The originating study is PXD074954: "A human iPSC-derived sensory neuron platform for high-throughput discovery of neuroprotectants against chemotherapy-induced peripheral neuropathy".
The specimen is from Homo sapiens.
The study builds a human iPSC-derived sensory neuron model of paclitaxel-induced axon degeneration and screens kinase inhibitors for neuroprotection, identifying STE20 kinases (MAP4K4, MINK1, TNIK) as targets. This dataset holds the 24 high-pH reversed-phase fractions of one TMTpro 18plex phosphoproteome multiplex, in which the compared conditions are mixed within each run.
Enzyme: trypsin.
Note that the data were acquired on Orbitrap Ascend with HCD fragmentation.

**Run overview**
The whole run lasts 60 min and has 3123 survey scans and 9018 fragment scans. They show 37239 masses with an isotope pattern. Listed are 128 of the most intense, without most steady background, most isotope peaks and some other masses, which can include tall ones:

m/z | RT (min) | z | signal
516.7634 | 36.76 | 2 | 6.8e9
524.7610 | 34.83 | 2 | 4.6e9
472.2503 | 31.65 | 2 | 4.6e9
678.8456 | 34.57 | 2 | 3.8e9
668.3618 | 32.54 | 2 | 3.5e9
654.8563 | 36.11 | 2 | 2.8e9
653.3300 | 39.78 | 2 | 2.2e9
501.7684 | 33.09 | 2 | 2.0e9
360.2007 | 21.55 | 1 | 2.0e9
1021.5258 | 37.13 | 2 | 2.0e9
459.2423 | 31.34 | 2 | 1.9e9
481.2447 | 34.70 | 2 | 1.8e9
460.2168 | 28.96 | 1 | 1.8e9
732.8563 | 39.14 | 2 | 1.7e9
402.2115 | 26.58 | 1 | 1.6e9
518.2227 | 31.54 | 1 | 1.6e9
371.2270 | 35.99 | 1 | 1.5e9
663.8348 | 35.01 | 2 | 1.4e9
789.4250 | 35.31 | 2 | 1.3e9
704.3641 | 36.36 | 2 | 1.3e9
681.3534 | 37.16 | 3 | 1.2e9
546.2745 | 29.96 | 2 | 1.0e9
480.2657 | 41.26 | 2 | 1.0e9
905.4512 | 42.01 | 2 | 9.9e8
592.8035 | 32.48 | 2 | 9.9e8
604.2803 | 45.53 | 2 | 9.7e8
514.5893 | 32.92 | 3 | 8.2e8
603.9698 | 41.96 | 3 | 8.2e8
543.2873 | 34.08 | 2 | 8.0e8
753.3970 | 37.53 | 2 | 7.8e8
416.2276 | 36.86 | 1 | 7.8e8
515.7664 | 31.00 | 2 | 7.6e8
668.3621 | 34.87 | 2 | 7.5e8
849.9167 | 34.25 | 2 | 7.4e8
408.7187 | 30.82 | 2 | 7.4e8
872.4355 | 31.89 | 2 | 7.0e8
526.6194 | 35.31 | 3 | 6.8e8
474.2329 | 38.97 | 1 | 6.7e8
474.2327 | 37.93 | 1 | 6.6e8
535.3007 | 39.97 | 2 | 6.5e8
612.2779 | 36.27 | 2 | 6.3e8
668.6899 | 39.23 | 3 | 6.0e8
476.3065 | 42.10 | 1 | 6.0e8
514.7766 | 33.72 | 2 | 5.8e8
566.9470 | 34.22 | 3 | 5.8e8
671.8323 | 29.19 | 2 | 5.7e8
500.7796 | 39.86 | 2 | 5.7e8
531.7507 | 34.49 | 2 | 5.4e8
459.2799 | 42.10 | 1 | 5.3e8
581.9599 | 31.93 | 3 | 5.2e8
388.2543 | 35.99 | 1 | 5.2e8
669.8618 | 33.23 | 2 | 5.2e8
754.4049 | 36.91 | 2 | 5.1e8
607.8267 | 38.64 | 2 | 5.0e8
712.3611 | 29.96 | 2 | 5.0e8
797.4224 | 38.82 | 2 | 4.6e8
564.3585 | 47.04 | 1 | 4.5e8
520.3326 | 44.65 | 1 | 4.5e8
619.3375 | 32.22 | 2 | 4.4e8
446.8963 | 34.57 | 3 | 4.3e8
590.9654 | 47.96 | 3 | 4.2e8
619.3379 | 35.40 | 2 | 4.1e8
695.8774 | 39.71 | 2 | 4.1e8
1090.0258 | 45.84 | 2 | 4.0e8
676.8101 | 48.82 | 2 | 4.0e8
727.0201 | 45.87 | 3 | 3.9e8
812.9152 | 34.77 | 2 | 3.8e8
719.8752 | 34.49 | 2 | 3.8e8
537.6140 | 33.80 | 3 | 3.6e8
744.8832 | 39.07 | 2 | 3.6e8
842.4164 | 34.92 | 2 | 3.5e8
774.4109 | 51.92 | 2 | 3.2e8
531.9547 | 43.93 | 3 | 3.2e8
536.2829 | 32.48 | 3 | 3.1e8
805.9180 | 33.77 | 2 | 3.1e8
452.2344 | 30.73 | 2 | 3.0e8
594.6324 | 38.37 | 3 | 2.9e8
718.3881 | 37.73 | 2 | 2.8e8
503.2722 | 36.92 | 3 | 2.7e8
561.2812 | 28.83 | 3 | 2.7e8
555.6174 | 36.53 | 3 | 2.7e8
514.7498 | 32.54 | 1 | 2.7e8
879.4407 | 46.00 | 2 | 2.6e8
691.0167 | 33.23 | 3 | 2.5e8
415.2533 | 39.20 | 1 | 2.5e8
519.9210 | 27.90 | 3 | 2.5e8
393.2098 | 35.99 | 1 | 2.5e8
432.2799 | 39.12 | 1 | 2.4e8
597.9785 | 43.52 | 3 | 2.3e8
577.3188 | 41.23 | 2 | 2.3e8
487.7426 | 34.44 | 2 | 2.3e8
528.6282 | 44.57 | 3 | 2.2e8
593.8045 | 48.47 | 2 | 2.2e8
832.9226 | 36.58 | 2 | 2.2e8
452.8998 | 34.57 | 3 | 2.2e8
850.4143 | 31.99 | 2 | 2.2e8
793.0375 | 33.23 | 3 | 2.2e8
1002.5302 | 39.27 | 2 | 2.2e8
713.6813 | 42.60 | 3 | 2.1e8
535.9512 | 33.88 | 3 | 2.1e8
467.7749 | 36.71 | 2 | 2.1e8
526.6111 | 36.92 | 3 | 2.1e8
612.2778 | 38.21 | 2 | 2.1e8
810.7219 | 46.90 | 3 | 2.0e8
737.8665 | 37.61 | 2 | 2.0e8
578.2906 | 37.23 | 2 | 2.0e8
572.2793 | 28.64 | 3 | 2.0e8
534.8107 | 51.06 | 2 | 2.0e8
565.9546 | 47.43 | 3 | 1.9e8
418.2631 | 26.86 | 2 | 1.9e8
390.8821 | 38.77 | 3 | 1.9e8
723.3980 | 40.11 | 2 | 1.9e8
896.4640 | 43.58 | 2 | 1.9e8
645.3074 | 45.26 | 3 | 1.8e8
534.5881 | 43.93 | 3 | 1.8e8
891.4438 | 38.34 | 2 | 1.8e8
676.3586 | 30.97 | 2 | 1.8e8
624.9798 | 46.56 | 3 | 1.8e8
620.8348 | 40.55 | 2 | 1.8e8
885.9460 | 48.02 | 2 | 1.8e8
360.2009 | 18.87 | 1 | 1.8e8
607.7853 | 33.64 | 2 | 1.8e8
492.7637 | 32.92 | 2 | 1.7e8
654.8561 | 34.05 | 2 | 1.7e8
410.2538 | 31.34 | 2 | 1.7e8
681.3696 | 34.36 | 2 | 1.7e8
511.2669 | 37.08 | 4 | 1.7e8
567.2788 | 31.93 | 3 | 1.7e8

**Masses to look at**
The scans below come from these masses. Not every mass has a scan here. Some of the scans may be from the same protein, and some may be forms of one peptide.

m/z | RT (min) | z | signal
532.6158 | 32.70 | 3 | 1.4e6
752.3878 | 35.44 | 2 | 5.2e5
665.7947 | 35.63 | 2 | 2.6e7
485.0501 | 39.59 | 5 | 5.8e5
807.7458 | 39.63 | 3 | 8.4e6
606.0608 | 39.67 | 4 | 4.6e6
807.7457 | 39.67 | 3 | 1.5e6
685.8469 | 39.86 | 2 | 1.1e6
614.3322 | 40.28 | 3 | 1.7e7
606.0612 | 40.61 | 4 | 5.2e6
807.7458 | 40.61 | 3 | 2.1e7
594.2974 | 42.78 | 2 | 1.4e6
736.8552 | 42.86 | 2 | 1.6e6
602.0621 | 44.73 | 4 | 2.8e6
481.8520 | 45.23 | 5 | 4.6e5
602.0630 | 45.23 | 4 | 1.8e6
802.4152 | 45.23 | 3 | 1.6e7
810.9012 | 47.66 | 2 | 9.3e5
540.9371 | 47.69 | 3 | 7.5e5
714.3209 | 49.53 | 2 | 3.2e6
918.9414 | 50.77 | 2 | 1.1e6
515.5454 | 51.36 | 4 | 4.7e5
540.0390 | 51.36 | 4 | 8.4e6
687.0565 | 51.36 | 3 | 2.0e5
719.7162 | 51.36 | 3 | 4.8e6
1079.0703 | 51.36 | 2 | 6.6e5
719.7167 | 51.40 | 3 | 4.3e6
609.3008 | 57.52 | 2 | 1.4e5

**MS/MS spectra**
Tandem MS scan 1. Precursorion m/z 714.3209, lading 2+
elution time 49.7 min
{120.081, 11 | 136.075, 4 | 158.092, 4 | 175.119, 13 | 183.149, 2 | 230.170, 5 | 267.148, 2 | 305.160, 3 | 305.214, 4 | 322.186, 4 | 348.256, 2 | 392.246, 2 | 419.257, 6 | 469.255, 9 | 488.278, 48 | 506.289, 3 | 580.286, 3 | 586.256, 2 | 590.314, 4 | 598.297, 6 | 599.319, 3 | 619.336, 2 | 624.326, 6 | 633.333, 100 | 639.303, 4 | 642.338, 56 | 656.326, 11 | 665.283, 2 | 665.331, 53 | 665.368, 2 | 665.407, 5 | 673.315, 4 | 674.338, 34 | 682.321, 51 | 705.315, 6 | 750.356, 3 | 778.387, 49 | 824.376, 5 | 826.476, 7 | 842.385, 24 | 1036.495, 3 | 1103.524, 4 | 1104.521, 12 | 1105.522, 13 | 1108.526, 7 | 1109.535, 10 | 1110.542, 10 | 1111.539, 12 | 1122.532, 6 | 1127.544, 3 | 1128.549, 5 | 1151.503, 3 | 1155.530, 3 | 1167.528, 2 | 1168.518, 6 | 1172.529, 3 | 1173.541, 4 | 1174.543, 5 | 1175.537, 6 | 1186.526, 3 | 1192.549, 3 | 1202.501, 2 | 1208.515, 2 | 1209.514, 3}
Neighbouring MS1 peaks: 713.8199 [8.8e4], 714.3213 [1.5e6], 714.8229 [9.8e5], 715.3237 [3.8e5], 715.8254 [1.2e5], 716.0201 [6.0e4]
ID: (+304.21)-NS(+79.97)PM(+15.99)EFFR - 0.99
Source protein: Ribosomal protein S6 kinase delta-1 (RPS6KC1, Q96S38)
Peaks accounted for:
- 175.119: y(1)+
- 322.186: y(2)+
- 469.255: y(3)+
- 598.297: y(4)+
- 842.385: y(6)+
- 419.257: b(1)+
- 586.256: b(2)+
- 158.092: y(1)-NH3+
- 305.160: y(2)-NH3+
- 580.286: y(4)-H2O+
- 778.387: y(6)-CH4SO+
- 824.376: y(6)-H2O+
- 488.278: b(2)-H3PO4+
- 665.331: p-H3PO4++
- 682.321: p-CH4SO++
- 705.315: p-H2O++
- 120.081: F immonium
- 305.214: cleaved tag

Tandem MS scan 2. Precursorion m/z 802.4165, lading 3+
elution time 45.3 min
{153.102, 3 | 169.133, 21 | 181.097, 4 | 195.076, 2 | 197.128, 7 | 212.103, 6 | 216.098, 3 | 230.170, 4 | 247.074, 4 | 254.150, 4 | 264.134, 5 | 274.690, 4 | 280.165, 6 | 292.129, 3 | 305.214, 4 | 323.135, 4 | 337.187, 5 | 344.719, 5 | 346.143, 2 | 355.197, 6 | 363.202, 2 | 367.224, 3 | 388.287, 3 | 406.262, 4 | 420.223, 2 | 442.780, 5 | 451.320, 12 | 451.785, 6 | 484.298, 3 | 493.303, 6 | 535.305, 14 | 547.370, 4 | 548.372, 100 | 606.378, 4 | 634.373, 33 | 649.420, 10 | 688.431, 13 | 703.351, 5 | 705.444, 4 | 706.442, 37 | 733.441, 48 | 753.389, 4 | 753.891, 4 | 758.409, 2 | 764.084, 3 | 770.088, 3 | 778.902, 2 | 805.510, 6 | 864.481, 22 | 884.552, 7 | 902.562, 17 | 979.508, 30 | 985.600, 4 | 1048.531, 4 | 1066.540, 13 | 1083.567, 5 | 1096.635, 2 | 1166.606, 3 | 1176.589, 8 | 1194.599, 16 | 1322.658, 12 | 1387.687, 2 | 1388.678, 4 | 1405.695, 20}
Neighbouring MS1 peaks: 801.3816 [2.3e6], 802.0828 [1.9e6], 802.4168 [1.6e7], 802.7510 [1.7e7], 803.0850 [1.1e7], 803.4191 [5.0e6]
ID: (+304.21)-TEVVMN(+0.98)SQQT(+79.97)PVGTPK(+304.21) - 0.90
Source protein: Paralemmin-1 (PALM, O75781)
Peaks accounted for:
- 451.320: y(1)+
- 548.372: y(2)+
- 274.690: y(2)++
- 649.420: y(3)+
- 706.442: y(4)+
- 805.510: y(5)+
- 902.562: y(6)+
- 451.785: y(6)++
- 1083.567: y(7)+
- 406.262: b(1)+
- 535.305: b(2)+
- 634.373: b(3)+
- 733.441: b(4)+
- 864.481: b(5)+
- 979.508: b(6)+
- 1066.540: b(7)+
- 1194.599: b(8)+
- 1322.658: b(9)+
- 688.431: y(4)-H2O+
- 344.719: y(4)-H2O++
- 884.552: y(6)-H2O+
- 442.780: y(6)-H2O++
- 985.600: y(7)-H3PO4+
- 493.303: y(7)-H3PO4++
- 1048.531: b(7)-H2O+
- 1176.589: b(8)-H2O+
- 1405.695: b(10)-H3PO4+
- 606.378: a(3)+
- 705.444: a(4)+
- 1166.606: a(8)+
- 169.133: int(PV-CO)
- 197.128: int(PV)
- 216.098: int(SQ)
- 247.074: int(MN(+0.98))
- 254.150: int(PVG)
- 346.143: int(VMN(+0.98))
- 355.197: int(PVGT)
- 305.214: cleaved tag

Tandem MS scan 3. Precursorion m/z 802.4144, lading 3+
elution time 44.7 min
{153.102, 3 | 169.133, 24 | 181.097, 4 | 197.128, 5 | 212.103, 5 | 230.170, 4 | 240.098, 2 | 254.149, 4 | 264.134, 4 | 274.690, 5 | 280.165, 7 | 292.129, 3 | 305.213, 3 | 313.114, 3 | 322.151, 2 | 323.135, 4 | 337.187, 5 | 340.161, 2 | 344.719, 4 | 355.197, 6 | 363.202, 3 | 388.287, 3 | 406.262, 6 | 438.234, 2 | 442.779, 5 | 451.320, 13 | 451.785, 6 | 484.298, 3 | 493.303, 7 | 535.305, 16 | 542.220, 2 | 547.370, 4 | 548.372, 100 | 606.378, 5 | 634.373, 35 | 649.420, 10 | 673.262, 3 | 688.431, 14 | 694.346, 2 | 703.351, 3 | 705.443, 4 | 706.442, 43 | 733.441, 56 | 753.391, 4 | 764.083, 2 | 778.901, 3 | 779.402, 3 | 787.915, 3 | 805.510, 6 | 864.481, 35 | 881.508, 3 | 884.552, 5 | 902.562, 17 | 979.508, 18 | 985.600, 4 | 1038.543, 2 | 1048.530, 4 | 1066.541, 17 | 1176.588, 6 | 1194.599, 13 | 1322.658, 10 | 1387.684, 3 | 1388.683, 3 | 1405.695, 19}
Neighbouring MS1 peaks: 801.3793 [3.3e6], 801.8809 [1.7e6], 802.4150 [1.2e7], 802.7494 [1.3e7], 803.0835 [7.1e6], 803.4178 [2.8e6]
Same precursor as scan 2. Shared peaks include scan 2's y(1)+, y(2)+, y(2)++, y(3)+, y(4)+, y(5)+, y(6)+ and y(6)++.
ID: (+304.21)-TEVVMN(+0.98)SQQT(+79.97)PVGTPK(+304.21) - 0.90
Source protein: Paralemmin-1 (PALM, O75781)
Peaks accounted for:
- 451.320: y(1)+
- 548.372: y(2)+
- 274.690: y(2)++
- 649.420: y(3)+
- 706.442: y(4)+
- 805.510: y(5)+
- 902.562: y(6)+
- 451.785: y(6)++
- 406.262: b(1)+
- 535.305: b(2)+
- 634.373: b(3)+
- 733.441: b(4)+
- 864.481: b(5)+
- 979.508: b(6)+
- 1066.541: b(7)+
- 1194.599: b(8)+
- 1322.658: b(9)+
- 688.431: y(4)-H2O+
- 344.719: y(4)-H2O++
- 884.552: y(6)-H2O+
- 442.779: y(6)-H2O++
- 985.600: y(7)-H3PO4+
- 493.303: y(7)-H3PO4++
- 787.915: y(12)-H3PO4++
- 1048.530: b(7)-H2O+
- 1176.588: b(8)-H2O+
- 1405.695: b(10)-H3PO4+
- 606.378: a(3)+
- 705.443: a(4)+
- 1038.543: a(7)+
- 169.133: int(PV-CO)
- 197.128: int(PV)
- 254.149: int(PVG)
- 355.197: int(PVGT)
- 305.213: cleaved tag

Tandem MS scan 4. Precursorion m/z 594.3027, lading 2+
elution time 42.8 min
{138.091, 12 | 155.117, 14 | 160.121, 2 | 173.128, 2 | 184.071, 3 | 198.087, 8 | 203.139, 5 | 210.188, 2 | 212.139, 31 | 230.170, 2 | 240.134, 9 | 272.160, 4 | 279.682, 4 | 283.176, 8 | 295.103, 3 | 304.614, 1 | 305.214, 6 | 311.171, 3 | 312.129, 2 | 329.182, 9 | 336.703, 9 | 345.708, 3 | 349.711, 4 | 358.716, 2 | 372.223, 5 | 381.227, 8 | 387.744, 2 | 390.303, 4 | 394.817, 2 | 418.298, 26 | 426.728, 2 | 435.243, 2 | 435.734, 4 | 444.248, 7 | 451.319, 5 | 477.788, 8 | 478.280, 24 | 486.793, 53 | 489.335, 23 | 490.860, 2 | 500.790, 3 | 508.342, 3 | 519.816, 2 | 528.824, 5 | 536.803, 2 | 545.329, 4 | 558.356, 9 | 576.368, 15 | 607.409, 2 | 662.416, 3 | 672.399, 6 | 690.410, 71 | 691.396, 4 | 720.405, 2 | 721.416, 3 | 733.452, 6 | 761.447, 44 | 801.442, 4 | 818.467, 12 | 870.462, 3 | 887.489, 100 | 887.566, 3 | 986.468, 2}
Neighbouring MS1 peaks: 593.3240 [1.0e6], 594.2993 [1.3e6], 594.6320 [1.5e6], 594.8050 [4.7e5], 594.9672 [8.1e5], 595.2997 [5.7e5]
ID: (+304.21)-IASNAGS(+79.97)IA - 0.99
Source protein: Large ribosomal subunit protein uL14 (RPL23, P62829)
Peaks accounted for:
- 203.139: y(2)+
- 418.298: b(1)+
- 489.335: b(2)+
- 576.368: b(3)+
- 690.410: b(4)+
- 761.447: b(5)+
- 818.467: b(6)+
- 272.160: y(3)-H3PO4+
- 329.182: y(4)-H3PO4+
- 558.356: b(3)-H2O+
- 672.399: b(4)-H2O+
- 801.442: b(6)-NH3+
- 887.489: b(7)-H3PO4+
- 390.303: a(1)+
- 662.416: a(4)+
- 733.452: a(5)+
- 305.214: cleaved tag

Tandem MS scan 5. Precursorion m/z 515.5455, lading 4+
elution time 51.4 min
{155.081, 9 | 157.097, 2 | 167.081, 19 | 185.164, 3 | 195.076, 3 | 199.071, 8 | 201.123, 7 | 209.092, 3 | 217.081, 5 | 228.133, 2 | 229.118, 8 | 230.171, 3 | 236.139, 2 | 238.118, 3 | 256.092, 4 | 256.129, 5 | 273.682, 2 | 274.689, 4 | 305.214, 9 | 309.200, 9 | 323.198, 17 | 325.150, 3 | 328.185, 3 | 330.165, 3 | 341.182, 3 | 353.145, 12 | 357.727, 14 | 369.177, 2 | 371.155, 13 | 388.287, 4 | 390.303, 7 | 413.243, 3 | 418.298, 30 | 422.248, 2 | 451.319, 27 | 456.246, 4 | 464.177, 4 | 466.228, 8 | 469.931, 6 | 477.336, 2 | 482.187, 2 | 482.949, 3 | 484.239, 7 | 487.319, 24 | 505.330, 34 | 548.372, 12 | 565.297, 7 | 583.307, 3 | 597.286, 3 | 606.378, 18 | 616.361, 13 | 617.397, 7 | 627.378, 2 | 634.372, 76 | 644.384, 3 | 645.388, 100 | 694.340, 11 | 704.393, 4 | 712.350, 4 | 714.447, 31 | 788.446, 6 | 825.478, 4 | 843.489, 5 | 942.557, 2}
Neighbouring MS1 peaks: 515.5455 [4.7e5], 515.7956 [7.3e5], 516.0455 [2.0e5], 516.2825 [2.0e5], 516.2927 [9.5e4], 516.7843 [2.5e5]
ID: (+304.21)-LSEPGTDLVEPS(-18.01)PK(+304.21) - 0.90
Source protein: PDZ domain-containing protein 8 (PDZD8, Q8NEN9)
Peaks accounted for:
- 451.319: y(1)+
- 548.372: y(2)+
- 274.689: y(2)++
- 617.397: y(3)+
- 309.200: y(3)++
- 714.447: y(4)+
- 357.727: y(4)++
- 843.489: y(5)+
- 422.248: y(5)++
- 942.557: y(6)+
- 418.298: b(1)+
- 505.330: b(2)+
- 634.372: b(3)+
- 788.446: b(5)+
- 825.478: y(5)-H2O+
- 413.243: y(5)-H2O++
- 704.393: y(11)-H2O++
- 487.319: b(2)-H2O+
- 616.361: b(3)-H2O+
- 390.303: a(1)+
- 477.336: a(2)+
- 606.378: a(3)+
- 155.081: int(PG)
- 167.081: int(PS(-18.01))
- 199.071: int(SE-H2O)
- 201.123: int(DL-CO)
- 217.081: int(SE)
- 229.118: int(DL)
- 238.118: int(PGT-H2O)
- 256.129: int(PGT)
- 328.185: int(DLV)
- 330.165: int(TDL)
- 371.155: int(SEPG)
- 484.239: int(PGTDL)
- 583.307: int(PGTDLV)
- 305.214: cleaved tag

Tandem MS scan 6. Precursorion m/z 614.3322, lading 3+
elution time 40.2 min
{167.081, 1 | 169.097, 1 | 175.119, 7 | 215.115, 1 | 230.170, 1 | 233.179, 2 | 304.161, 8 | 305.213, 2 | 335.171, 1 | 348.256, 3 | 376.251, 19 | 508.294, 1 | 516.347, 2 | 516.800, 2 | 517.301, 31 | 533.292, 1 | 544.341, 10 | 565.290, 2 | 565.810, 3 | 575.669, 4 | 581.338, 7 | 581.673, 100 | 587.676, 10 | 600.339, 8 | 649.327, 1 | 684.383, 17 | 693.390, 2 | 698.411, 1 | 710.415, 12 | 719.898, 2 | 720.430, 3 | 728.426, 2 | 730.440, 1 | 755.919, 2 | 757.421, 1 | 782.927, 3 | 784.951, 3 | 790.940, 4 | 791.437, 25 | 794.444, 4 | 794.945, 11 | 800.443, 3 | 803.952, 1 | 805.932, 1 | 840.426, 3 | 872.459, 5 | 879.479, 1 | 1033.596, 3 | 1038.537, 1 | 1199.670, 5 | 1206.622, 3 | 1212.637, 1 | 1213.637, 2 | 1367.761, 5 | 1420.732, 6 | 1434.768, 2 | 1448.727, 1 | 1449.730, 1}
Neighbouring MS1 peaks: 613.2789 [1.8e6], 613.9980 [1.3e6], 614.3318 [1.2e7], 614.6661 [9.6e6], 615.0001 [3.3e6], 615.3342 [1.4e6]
ID: (+304.21)-APAPS(+79.97)PAK(+304.21)EER - 0.99
Source protein: Paralemmin-1 (PALM, O75781)
Peaks accounted for:
- 175.119: y(1)+
- 304.161: y(2)+
- 1033.596: y(6)+
- 517.301: y(6)++
- 649.327: y(8)++
- 376.251: b(1)+
- 544.341: b(3)+
- 508.294: y(6)-H2O++
- 1199.670: y(8)-H3PO4+
- 600.339: y(8)-H3PO4++
- 1367.761: y(10)-H3PO4+
- 684.383: y(10)-H3PO4++
- 710.415: b(5)-H3PO4+
- 720.430: b(9)-H3PO4++
- 784.951: b(10)-H3PO4++
- 348.256: a(1)+
- 516.347: a(3)+
- 581.673: p-H3PO4+++
- 169.097: int(PA)
- 730.440: int(PAK(+304.21)E)
- 305.213: cleaved tag

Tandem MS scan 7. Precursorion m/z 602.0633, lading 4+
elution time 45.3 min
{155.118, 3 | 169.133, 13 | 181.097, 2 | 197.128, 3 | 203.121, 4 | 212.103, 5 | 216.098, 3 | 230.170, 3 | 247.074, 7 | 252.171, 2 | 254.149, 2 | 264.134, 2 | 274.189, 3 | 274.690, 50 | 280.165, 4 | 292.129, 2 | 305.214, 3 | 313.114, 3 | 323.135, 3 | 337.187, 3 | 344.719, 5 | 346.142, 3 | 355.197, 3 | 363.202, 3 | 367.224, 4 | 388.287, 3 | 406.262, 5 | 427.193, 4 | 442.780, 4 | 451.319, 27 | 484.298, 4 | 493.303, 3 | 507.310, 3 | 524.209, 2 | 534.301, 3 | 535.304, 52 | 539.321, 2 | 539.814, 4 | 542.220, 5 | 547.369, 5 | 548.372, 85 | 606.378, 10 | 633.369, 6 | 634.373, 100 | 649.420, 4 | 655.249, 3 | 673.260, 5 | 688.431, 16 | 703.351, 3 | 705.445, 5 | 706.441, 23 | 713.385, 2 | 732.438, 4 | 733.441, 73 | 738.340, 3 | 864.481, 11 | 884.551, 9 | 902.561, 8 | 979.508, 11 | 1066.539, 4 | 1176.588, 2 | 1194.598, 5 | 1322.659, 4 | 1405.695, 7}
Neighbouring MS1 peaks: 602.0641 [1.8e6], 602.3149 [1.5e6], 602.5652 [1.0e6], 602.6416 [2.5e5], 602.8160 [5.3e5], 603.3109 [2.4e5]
Same neutral mass as scan 3, at another charge. A modification may sit on another residue here, which would move the fragments between the two sites. Shared peaks include scan 3's b(5)+, b(6)+, y(1)+, y(2)+, y(2)++, y(3)+, y(4)+ and y(6)+.
ID: (+304.21)-TEVVMN(+0.98)S(+79.97)QQTPVGTPK(+304.21) - 0.90
Source protein: Paralemmin-1 (PALM, O75781)
Peaks accounted for:
- 451.319: y(1)+
- 548.372: y(2)+
- 274.690: y(2)++
- 649.420: y(3)+
- 706.441: y(4)+
- 902.561: y(6)+
- 406.262: b(1)+
- 535.304: b(2)+
- 634.373: b(3)+
- 733.441: b(4)+
- 864.481: b(5)+
- 979.508: b(6)+
- 688.431: y(4)-H2O+
- 344.719: y(4)-H2O++
- 884.551: y(6)-H2O+
- 442.780: y(6)-H2O++
- 493.303: y(7)-H2O++
- 1176.588: b(8)-H3PO4+
- 1405.695: b(10)-H3PO4+
- 507.310: a(2)+
- 606.378: a(3)+
- 705.445: a(4)+
- 169.133: int(PV-CO)
- 197.128: int(PV)
- 247.074: int(MN(+0.98))
- 254.149: int(PVG)
- 346.142: int(VMN(+0.98))
- 355.197: int(TPVG)
- 305.214: cleaved tag

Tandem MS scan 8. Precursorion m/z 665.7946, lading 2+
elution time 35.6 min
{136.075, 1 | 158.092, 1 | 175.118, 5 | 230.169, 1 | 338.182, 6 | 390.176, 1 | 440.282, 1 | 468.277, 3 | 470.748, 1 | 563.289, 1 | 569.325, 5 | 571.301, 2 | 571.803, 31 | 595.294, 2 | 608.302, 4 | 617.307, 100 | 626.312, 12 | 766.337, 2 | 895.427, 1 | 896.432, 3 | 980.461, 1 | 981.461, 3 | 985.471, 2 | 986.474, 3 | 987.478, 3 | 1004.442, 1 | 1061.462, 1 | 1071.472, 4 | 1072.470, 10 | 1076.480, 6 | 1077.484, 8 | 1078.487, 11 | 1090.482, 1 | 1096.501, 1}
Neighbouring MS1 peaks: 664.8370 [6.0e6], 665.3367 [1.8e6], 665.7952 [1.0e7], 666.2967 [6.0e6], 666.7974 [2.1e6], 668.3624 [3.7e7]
ID: (+304.21)-YTPC(+57.02)S(+79.97)YR - 0.85
Source protein: Frizzled-3 (FZD3, Q9NPG1)
Peaks accounted for:
- 175.118: y(1)+
- 338.182: y(2)+
- 468.277: b(1)+
- 569.325: b(2)+
- 158.092: y(1)-NH3+
- 895.427: b(5)-H3PO4+
- 440.282: a(1)+
- 136.075: Y immonium

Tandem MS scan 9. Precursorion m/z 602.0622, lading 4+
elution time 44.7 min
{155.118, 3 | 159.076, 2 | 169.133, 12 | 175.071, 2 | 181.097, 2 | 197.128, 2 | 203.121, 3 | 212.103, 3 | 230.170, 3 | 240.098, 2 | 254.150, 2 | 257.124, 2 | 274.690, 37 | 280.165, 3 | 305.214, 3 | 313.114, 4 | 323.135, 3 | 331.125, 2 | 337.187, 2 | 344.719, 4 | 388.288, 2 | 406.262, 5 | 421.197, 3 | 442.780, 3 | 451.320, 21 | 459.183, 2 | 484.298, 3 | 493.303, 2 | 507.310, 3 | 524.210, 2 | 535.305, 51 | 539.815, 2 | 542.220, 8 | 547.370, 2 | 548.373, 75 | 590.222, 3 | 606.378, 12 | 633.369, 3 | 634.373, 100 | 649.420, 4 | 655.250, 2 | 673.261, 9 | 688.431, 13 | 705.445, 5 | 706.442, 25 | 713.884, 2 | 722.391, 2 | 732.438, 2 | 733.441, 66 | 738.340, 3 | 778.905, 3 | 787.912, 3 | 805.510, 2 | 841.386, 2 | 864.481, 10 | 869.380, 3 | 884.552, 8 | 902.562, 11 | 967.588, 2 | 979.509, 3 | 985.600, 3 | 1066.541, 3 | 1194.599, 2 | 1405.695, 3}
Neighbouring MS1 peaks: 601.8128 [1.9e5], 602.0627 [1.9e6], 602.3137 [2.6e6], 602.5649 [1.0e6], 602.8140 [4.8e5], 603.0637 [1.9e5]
Same neutral mass as scan 3, at another charge and at about the same time. A modification may sit on another residue here, which would move the fragments between the two sites. Shared peaks include that scan's b(6)+, y(1)+, y(2)+, y(2)++, y(3)+, y(4)+, y(5)+ and y(6)+.
ID: (+304.21)-TEVVMN(+0.98)S(+79.97)QQTPVGTPK(+304.21) - 0.85
Source protein: Paralemmin-1 (PALM, O75781)
Peaks accounted for:
- 451.320: y(1)+
- 548.373: y(2)+
- 274.690: y(2)++
- 649.420: y(3)+
- 706.442: y(4)+
- 805.510: y(5)+
- 902.562: y(6)+
- 406.262: b(1)+
- 535.305: b(2)+
- 634.373: b(3)+
- 733.441: b(4)+
- 864.481: b(5)+
- 979.509: b(6)+
- 688.431: y(4)-H2O+
- 344.719: y(4)-H2O++
- 884.552: y(6)-H2O+
- 442.780: y(6)-H2O++
- 985.600: y(7)-H2O+
- 493.303: y(7)-H2O++
- 722.391: y(11)-H3PO4++
- 787.912: y(12)-H3PO4++
- 1405.695: b(10)-H3PO4+
- 507.310: a(2)+
- 606.378: a(3)+
- 705.445: a(4)+
- 159.076: int(GT)
- 169.133: int(PV-CO)
- 197.128: int(PV)
- 254.150: int(PVG)
- 257.124: int(QQ)
- 305.214: cleaved tag

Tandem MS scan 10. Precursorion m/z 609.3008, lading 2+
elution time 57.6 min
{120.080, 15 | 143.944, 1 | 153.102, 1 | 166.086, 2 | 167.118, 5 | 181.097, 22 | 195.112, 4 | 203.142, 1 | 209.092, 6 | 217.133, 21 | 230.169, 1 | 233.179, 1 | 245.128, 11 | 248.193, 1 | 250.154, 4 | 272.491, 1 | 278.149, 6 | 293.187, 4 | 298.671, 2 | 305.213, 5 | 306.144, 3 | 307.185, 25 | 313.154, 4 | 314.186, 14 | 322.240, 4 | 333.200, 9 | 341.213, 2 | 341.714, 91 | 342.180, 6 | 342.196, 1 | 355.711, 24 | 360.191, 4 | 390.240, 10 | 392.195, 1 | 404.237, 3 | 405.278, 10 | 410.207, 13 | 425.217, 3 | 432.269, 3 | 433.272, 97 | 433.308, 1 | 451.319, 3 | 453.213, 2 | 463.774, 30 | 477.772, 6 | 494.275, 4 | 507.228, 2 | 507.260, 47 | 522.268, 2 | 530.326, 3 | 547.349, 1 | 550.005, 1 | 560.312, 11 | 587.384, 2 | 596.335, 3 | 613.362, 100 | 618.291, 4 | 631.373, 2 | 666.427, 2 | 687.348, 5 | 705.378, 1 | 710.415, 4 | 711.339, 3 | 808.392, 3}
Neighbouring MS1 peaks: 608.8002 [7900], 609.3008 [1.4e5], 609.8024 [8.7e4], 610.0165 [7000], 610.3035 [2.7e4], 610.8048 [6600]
ID: (+304.21)-QPT(+79.97)PPFF - 0.99
Source protein: RNA-binding protein 14 (RBM14, Q96PK6)
Peaks accounted for:
- 166.086: y(1)+
- 313.154: y(2)+
- 410.207: y(3)+
- 507.260: y(4)+
- 433.272: b(1)+
- 530.326: b(2)+
- 711.339: b(3)+
- 808.392: b(4)+
- 392.195: y(3)-H2O+
- 687.348: y(6)-H3PO4+
- 613.362: b(3)-H3PO4+
- 710.415: b(4)-H3PO4+
- 405.278: a(1)+
- 560.312: p-H3PO4++
- 167.118: int(PP-CO)
- 195.112: int(PP)
- 217.133: int(PF-CO)
- 245.128: int(PF)
- 342.180: int(PPF)
- 120.080: F immonium
- 305.213: cleaved tag

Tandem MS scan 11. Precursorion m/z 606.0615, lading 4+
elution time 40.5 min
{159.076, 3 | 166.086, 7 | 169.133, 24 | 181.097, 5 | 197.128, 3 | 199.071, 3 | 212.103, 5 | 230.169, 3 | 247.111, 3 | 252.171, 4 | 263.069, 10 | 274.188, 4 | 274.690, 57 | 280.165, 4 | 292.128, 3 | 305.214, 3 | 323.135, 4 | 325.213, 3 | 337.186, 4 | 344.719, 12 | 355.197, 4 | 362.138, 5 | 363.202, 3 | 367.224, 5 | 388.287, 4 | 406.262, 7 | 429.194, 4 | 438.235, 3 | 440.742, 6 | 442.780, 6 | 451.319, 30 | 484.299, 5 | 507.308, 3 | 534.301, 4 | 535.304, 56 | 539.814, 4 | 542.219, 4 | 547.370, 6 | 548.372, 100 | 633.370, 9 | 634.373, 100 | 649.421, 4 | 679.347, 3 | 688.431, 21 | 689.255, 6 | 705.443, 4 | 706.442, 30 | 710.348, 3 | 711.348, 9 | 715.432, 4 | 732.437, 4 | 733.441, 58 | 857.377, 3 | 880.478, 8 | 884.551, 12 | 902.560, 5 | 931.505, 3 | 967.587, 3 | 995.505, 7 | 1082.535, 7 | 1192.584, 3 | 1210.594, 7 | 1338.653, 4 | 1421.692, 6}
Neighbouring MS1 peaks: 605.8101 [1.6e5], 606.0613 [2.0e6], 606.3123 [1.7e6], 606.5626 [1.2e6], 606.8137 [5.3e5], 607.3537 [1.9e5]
Relative to scan 2, the neutral mass is about 15.99 Da heavier. Shared peaks include scan 2's b(3)+, b(4)+, y(1)+, y(2)+, y(2)++, y(3)+, y(4)+ and y(6)+. Moved by the same mass: scan 2's b(5)+ to 880.478, b(6)+ to 995.505.
ID: (+304.21)-TEVVM(+15.99)N(+0.98)S(+79.97)QQTPVGTPK(+304.21) - 0.85
Source protein: Paralemmin-1 (PALM, O75781)
Peaks accounted for:
- 451.319: y(1)+
- 548.372: y(2)+
- 274.690: y(2)++
- 649.421: y(3)+
- 325.213: y(3)++
- 706.442: y(4)+
- 902.560: y(6)+
- 406.262: b(1)+
- 535.304: b(2)+
- 634.373: b(3)+
- 733.441: b(4)+
- 880.478: b(5)+
- 995.505: b(6)+
- 688.431: y(4)-H2O+
- 344.719: y(4)-H2O++
- 884.551: y(6)-H2O+
- 442.780: y(6)-H2O++
- 715.432: b(4)-H2O+
- 931.505: b(6)-CH4SO+
- 1192.584: b(8)-H3PO4+
- 1421.692: b(10)-H3PO4+
- 507.308: a(2)+
- 705.443: a(4)+
- 159.076: int(GT)
- 169.133: int(PV-CO)
- 197.128: int(PV)
- 247.111: int(VM(+15.99))
- 263.069: int(M(+15.99)N(+0.98))
- 355.197: int(TPVG)
- 362.138: int(VM(+15.99)N(+0.98))
- 305.214: cleaved tag

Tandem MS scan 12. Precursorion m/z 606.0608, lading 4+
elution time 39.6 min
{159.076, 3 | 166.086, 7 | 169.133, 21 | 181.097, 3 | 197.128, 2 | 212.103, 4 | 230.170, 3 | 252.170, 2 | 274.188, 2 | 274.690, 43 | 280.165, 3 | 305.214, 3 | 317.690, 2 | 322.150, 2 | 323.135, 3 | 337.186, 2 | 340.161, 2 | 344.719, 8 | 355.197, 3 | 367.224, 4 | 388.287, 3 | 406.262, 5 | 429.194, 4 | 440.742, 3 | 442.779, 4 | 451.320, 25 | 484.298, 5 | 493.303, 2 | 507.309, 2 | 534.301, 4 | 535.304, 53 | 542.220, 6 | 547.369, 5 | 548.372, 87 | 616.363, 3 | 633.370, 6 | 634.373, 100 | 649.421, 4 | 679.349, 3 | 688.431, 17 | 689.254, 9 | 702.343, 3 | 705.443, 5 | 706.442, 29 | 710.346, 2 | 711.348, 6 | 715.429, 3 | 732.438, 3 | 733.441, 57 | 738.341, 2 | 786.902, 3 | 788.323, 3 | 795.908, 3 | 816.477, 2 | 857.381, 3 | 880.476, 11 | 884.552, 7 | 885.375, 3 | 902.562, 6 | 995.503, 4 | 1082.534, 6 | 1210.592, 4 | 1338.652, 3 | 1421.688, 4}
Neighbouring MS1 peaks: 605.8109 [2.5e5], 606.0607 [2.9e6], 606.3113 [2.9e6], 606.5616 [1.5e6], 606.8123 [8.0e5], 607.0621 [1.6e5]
Same precursor as scan 11. Shared peaks include scan 11's b(5)+, b(6)+, y(1)+, y(2)+, y(2)++, y(3)+, y(4)+ and y(6)+.
ID: (+304.21)-TEVVM(+15.99)N(+0.98)S(+79.97)QQTPVGTPK(+304.21) - 0.85
Source protein: Paralemmin-1 (PALM, O75781)
Peaks accounted for:
- 451.320: y(1)+
- 548.372: y(2)+
- 274.690: y(2)++
- 649.421: y(3)+
- 706.442: y(4)+
- 902.562: y(6)+
- 406.262: b(1)+
- 535.304: b(2)+
- 634.373: b(3)+
- 733.441: b(4)+
- 880.476: b(5)+
- 995.503: b(6)+
- 688.431: y(4)-H2O+
- 344.719: y(4)-H2O++
- 884.552: y(6)-H2O+
- 442.779: y(6)-H2O++
- 493.303: y(7)-H2O++
- 795.908: y(12)-H3PO4++
- 616.363: b(3)-H2O+
- 715.429: b(4)-H2O+
- 816.477: b(5)-CH4SO+
- 1421.688: b(10)-H3PO4+
- 507.309: a(2)+
- 705.443: a(4)+
- 159.076: int(GT)
- 169.133: int(PV-CO)
- 197.128: int(PV)
- 355.197: int(TPVG)
- 305.214: cleaved tag

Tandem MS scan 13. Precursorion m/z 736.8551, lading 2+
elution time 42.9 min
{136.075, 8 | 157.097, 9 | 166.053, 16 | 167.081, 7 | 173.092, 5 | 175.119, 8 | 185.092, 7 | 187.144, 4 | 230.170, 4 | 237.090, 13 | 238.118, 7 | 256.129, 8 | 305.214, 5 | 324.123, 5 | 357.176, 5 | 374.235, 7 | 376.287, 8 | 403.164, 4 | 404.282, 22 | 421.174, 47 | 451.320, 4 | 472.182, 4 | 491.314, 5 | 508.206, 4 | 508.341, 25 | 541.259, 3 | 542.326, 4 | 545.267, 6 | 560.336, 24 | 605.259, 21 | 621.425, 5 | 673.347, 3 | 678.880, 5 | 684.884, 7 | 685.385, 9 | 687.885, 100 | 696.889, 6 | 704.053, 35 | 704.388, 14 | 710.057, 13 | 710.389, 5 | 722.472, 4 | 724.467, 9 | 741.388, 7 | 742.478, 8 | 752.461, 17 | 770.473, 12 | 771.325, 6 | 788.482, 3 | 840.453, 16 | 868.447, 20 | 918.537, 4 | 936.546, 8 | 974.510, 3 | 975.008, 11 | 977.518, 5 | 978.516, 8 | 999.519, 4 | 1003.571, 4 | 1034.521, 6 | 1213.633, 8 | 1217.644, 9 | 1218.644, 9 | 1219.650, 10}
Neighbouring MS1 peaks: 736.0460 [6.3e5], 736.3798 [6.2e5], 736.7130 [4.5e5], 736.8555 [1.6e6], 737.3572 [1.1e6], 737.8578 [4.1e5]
ID: (+304.21)-VSS(+79.97)PLPSPSAM(+15.99) - 0.99
Source protein: Transcriptional repressor p66-beta (GATAD2B, Q8WXI9)
Peaks accounted for:
- 166.053: y(1)+
- 237.090: y(2)+
- 324.123: y(3)+
- 421.174: y(4)+
- 508.206: y(5)+
- 605.259: y(6)+
- 404.282: b(1)+
- 491.314: b(2)+
- 868.447: b(5)+
- 173.092: y(2)-CH4SO+
- 357.176: y(4)-CH4SO+
- 403.164: y(4)-H2O+
- 541.259: y(6)-CH4SO+
- 560.336: b(3)-H3PO4+
- 770.473: b(5)-H3PO4+
- 1034.521: b(7)-H2O+
- 376.287: a(1)+
- 840.453: a(5)+
- 238.118: int(PSA-H2O)
- 256.129: int(PSA)
- 305.214: cleaved tag

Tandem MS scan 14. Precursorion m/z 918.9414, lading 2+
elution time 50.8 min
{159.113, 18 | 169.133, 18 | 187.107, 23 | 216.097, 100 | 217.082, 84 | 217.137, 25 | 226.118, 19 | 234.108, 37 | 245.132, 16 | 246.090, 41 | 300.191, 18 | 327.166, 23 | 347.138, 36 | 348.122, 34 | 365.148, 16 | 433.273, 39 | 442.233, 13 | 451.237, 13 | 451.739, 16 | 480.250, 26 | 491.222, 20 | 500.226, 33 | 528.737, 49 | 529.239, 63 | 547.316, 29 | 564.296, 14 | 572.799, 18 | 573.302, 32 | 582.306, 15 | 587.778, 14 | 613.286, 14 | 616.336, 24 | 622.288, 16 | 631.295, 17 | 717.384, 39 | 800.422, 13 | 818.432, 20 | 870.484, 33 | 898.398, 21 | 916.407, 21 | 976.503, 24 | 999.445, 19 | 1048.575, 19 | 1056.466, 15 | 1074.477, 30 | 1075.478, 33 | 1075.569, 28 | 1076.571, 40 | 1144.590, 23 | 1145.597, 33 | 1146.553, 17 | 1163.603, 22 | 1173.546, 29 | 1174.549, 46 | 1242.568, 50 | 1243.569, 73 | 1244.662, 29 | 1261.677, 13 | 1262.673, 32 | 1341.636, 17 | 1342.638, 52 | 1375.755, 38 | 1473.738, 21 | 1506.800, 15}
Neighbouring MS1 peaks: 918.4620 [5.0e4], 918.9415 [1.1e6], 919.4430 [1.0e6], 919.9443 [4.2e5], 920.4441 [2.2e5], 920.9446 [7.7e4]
ID: (+304.21)-QNS(+79.97)TTTGVSVIMNT - 0.90; (+304.21)-QNST(+79.97)TTGVSVIMNT - 0.05
Localization is not certain.
Source protein: Serine/threonine-protein kinase DCLK2 (DCLK2, Q8N568)
Peaks accounted for, assuming the first:
- 234.108: y(2)+
- 365.148: y(3)+
- 433.273: b(1)+
- 547.316: b(2)+
- 916.407: b(5)+
- 1074.477: b(7)+
- 1173.546: b(8)+
- 216.097: y(2)-H2O+
- 217.082: y(2)-NH3+
- 347.138: y(3)-H2O+
- 348.122: y(3)-NH3+
- 616.336: b(3)-H3PO4+
- 717.384: b(4)-H3PO4+
- 818.432: b(5)-H3PO4+
- 898.398: b(5)-H2O+
- 999.445: b(6)-H2O+
- 976.503: b(7)-H3PO4+
- 1056.466: b(7)-H2O+
- 1075.569: b(8)-H3PO4+
- 1242.568: b(9)-H2O+
- 1261.677: b(10)-H3PO4+
- 1341.636: b(10)-H2O+
- 159.113: int(VS-CO)
- 187.107: int(VS)
- 217.137: int(IM-CO)
- 245.132: int(IM)
- 246.090: int(MN)
- 300.191: int(SVI)
- 1075.478: b(7)+ 13C
- 1243.569: b(9)-H2O+ 13C

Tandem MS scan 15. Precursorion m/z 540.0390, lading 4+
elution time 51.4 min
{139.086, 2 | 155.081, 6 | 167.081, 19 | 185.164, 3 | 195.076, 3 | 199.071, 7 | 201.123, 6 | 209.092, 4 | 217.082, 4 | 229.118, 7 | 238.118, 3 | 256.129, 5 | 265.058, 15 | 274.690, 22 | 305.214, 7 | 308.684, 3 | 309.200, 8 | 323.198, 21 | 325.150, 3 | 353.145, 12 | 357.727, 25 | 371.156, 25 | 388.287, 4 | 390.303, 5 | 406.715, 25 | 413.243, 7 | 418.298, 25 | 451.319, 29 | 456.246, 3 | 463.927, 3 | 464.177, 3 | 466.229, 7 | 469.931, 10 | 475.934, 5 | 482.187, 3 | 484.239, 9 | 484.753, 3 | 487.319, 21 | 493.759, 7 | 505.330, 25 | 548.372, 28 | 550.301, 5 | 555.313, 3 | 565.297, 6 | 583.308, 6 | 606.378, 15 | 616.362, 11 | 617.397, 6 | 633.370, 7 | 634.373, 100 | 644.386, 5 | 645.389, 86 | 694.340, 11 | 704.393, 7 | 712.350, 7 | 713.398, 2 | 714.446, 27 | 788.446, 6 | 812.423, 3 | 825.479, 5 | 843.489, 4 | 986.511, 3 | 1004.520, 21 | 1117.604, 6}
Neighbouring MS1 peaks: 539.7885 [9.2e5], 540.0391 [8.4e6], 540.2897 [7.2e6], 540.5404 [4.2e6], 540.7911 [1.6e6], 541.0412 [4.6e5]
Relative to scan 5, the neutral mass is about 97.97 Da heavier. Recurring here: scan 5's b(1)+, b(2)+, b(3)+, b(5)+, y(1)+, y(2)+ and y(2)++. Shifted by that mass, divided by the ion's charge: scan 5's y(4)+ to 812.423, y(4)++ to 406.715.
ID: (+304.21)-LSEPGTDLVEPS(+79.97)PK(+304.21) - 0.99
Source protein: PDZ domain-containing protein 8 (PDZD8, Q8NEN9)
Peaks accounted for:
- 451.319: y(1)+
- 548.372: y(2)+
- 274.690: y(2)++
- 812.423: y(4)+
- 406.715: y(4)++
- 418.298: b(1)+
- 505.330: b(2)+
- 634.373: b(3)+
- 788.446: b(5)+
- 1004.520: b(7)+
- 1117.604: b(8)+
- 617.397: y(3)-H3PO4+
- 309.200: y(3)-H3PO4++
- 714.446: y(4)-H3PO4+
- 357.727: y(4)-H3PO4++
- 843.489: y(5)-H3PO4+
- 713.398: y(11)-H3PO4++
- 487.319: b(2)-H2O+
- 616.362: b(3)-H2O+
- 986.511: b(7)-H2O+
- 390.303: a(1)+
- 606.378: a(3)+
- 155.081: int(PG)
- 199.071: int(SE-H2O)
- 201.123: int(DL-CO)
- 217.082: int(SE)
- 229.118: int(DL)
- 238.118: int(PGT-H2O)
- 256.129: int(PGT)
- 265.058: int(PS(+79.97))
- 371.156: int(SEPG)
- 484.239: int(PGTDL)
- 583.308: int(PGTDLV)
- 305.214: cleaved tag

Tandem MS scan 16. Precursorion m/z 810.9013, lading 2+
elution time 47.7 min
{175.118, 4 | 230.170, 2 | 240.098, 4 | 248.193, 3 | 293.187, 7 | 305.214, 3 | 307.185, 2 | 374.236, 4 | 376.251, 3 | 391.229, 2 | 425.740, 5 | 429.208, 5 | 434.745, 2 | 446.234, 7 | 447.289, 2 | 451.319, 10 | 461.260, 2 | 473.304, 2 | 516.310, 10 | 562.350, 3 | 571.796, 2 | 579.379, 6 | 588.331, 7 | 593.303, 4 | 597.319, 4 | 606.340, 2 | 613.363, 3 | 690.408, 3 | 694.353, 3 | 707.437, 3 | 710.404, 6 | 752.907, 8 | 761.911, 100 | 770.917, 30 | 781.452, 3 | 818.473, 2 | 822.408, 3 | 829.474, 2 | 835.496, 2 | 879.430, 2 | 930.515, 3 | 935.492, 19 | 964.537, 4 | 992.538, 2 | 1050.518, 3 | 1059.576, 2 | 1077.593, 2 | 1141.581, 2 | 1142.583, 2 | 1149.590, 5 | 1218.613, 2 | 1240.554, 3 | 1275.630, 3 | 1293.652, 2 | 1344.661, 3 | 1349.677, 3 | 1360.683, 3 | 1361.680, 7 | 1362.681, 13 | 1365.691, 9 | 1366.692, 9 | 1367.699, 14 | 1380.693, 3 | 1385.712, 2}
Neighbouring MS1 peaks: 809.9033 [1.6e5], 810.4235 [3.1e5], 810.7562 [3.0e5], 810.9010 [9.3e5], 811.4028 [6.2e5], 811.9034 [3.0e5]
ID: (+304.21)-S(+79.97)VDLQTFPSSR - 0.99
Source protein: DNA polymerase zeta catalytic subunit (REV3L, O60673)
Peaks accounted for:
- 175.118: y(1)+
- 446.234: y(4)+
- 593.303: y(5)+
- 694.353: y(6)+
- 822.408: y(7)+
- 935.492: y(8)+
- 1050.518: y(9)+
- 1149.590: y(10)+
- 429.208: y(4)-NH3+
- 473.304: b(2)-H3PO4+
- 588.331: b(3)-H3PO4+
- 829.474: b(5)-H3PO4+
- 930.515: b(6)-H3PO4+
- 1077.593: b(7)-H3PO4+
- 761.911: p-H3PO4++
- 305.214: cleaved tag

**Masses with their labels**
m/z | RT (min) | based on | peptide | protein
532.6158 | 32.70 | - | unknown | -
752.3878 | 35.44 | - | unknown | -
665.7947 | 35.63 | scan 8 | (+304.21)-YTPC(+57.02)S(+79.97)YR | FZD3
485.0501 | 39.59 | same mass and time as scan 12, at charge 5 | (+304.21)-TEVVM(+15.99)N(+0.98)S(+79.97)QQTPVGTPK(+304.21) | PALM
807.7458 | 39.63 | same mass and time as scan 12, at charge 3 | (+304.21)-TEVVM(+15.99)N(+0.98)S(+79.97)QQTPVGTPK(+304.21) | PALM
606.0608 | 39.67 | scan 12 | (+304.21)-TEVVM(+15.99)N(+0.98)S(+79.97)QQTPVGTPK(+304.21) | PALM
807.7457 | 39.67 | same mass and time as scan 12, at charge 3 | (+304.21)-TEVVM(+15.99)N(+0.98)S(+79.97)QQTPVGTPK(+304.21) | PALM
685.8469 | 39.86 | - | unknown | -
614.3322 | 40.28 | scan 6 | (+304.21)-APAPS(+79.97)PAK(+304.21)EER | PALM
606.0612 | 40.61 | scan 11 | (+304.21)-TEVVM(+15.99)N(+0.98)S(+79.97)QQTPVGTPK(+304.21) | PALM
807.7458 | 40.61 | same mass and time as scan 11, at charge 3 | (+304.21)-TEVVM(+15.99)N(+0.98)S(+79.97)QQTPVGTPK(+304.21) | PALM
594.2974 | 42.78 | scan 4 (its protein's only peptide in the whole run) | (+304.21)-IASNAGS(+79.97)IA | RPL23 (rests on one peptide)
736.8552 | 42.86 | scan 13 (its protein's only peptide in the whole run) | (+304.21)-VSS(+79.97)PLPSPSAM(+15.99) | GATAD2B (rests on one peptide)
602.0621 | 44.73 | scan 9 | (+304.21)-TEVVMN(+0.98)S(+79.97)QQTPVGTPK(+304.21) | PALM
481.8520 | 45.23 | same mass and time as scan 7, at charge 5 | (+304.21)-TEVVMN(+0.98)S(+79.97)QQTPVGTPK(+304.21) | PALM
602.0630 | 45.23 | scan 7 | (+304.21)-TEVVMN(+0.98)S(+79.97)QQTPVGTPK(+304.21) | PALM
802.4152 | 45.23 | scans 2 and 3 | (+304.21)-TEVVMN(+0.98)SQQT(+79.97)PVGTPK(+304.21) | PALM
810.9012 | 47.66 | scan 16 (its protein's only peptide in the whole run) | (+304.21)-S(+79.97)VDLQTFPSSR | REV3L (rests on one peptide)
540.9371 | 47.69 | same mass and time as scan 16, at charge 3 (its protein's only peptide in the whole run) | (+304.21)-S(+79.97)VDLQTFPSSR | REV3L (rests on one peptide)
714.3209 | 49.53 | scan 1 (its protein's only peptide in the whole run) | (+304.21)-NS(+79.97)PM(+15.99)EFFR | RPS6KC1 (rests on one peptide)
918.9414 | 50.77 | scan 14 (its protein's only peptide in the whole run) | (+304.21)-QNS(+79.97)TTTGVSVIMNT (site uncertain) | DCLK2 (rests on one peptide)
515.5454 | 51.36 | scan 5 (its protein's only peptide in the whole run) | (+304.21)-LSEPGTDLVEPS(-18.01)PK(+304.21) | PDZD8 (rests on one peptide)
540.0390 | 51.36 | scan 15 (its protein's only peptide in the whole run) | (+304.21)-LSEPGTDLVEPS(+79.97)PK(+304.21) | PDZD8 (rests on one peptide)
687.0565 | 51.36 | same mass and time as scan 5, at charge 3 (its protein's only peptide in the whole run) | (+304.21)-LSEPGTDLVEPS(-18.01)PK(+304.21) | PDZD8 (rests on one peptide)
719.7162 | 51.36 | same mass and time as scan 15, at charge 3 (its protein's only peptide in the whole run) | (+304.21)-LSEPGTDLVEPS(+79.97)PK(+304.21) | PDZD8 (rests on one peptide)
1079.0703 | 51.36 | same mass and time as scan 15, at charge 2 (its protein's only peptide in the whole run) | (+304.21)-LSEPGTDLVEPS(+79.97)PK(+304.21) | PDZD8 (rests on one peptide)
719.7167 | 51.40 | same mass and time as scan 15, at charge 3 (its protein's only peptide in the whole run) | (+304.21)-LSEPGTDLVEPS(+79.97)PK(+304.21) | PDZD8 (rests on one peptide)
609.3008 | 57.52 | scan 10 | (+304.21)-QPT(+79.97)PPFF | RBM14

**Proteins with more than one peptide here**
- Scans 2, 3, 6, 7, 9, 11 and 12: 2 peptides of Paralemmin-1 (PALM, O75781). These scans cover residues 120-130 and 132-147 of its 387 residues.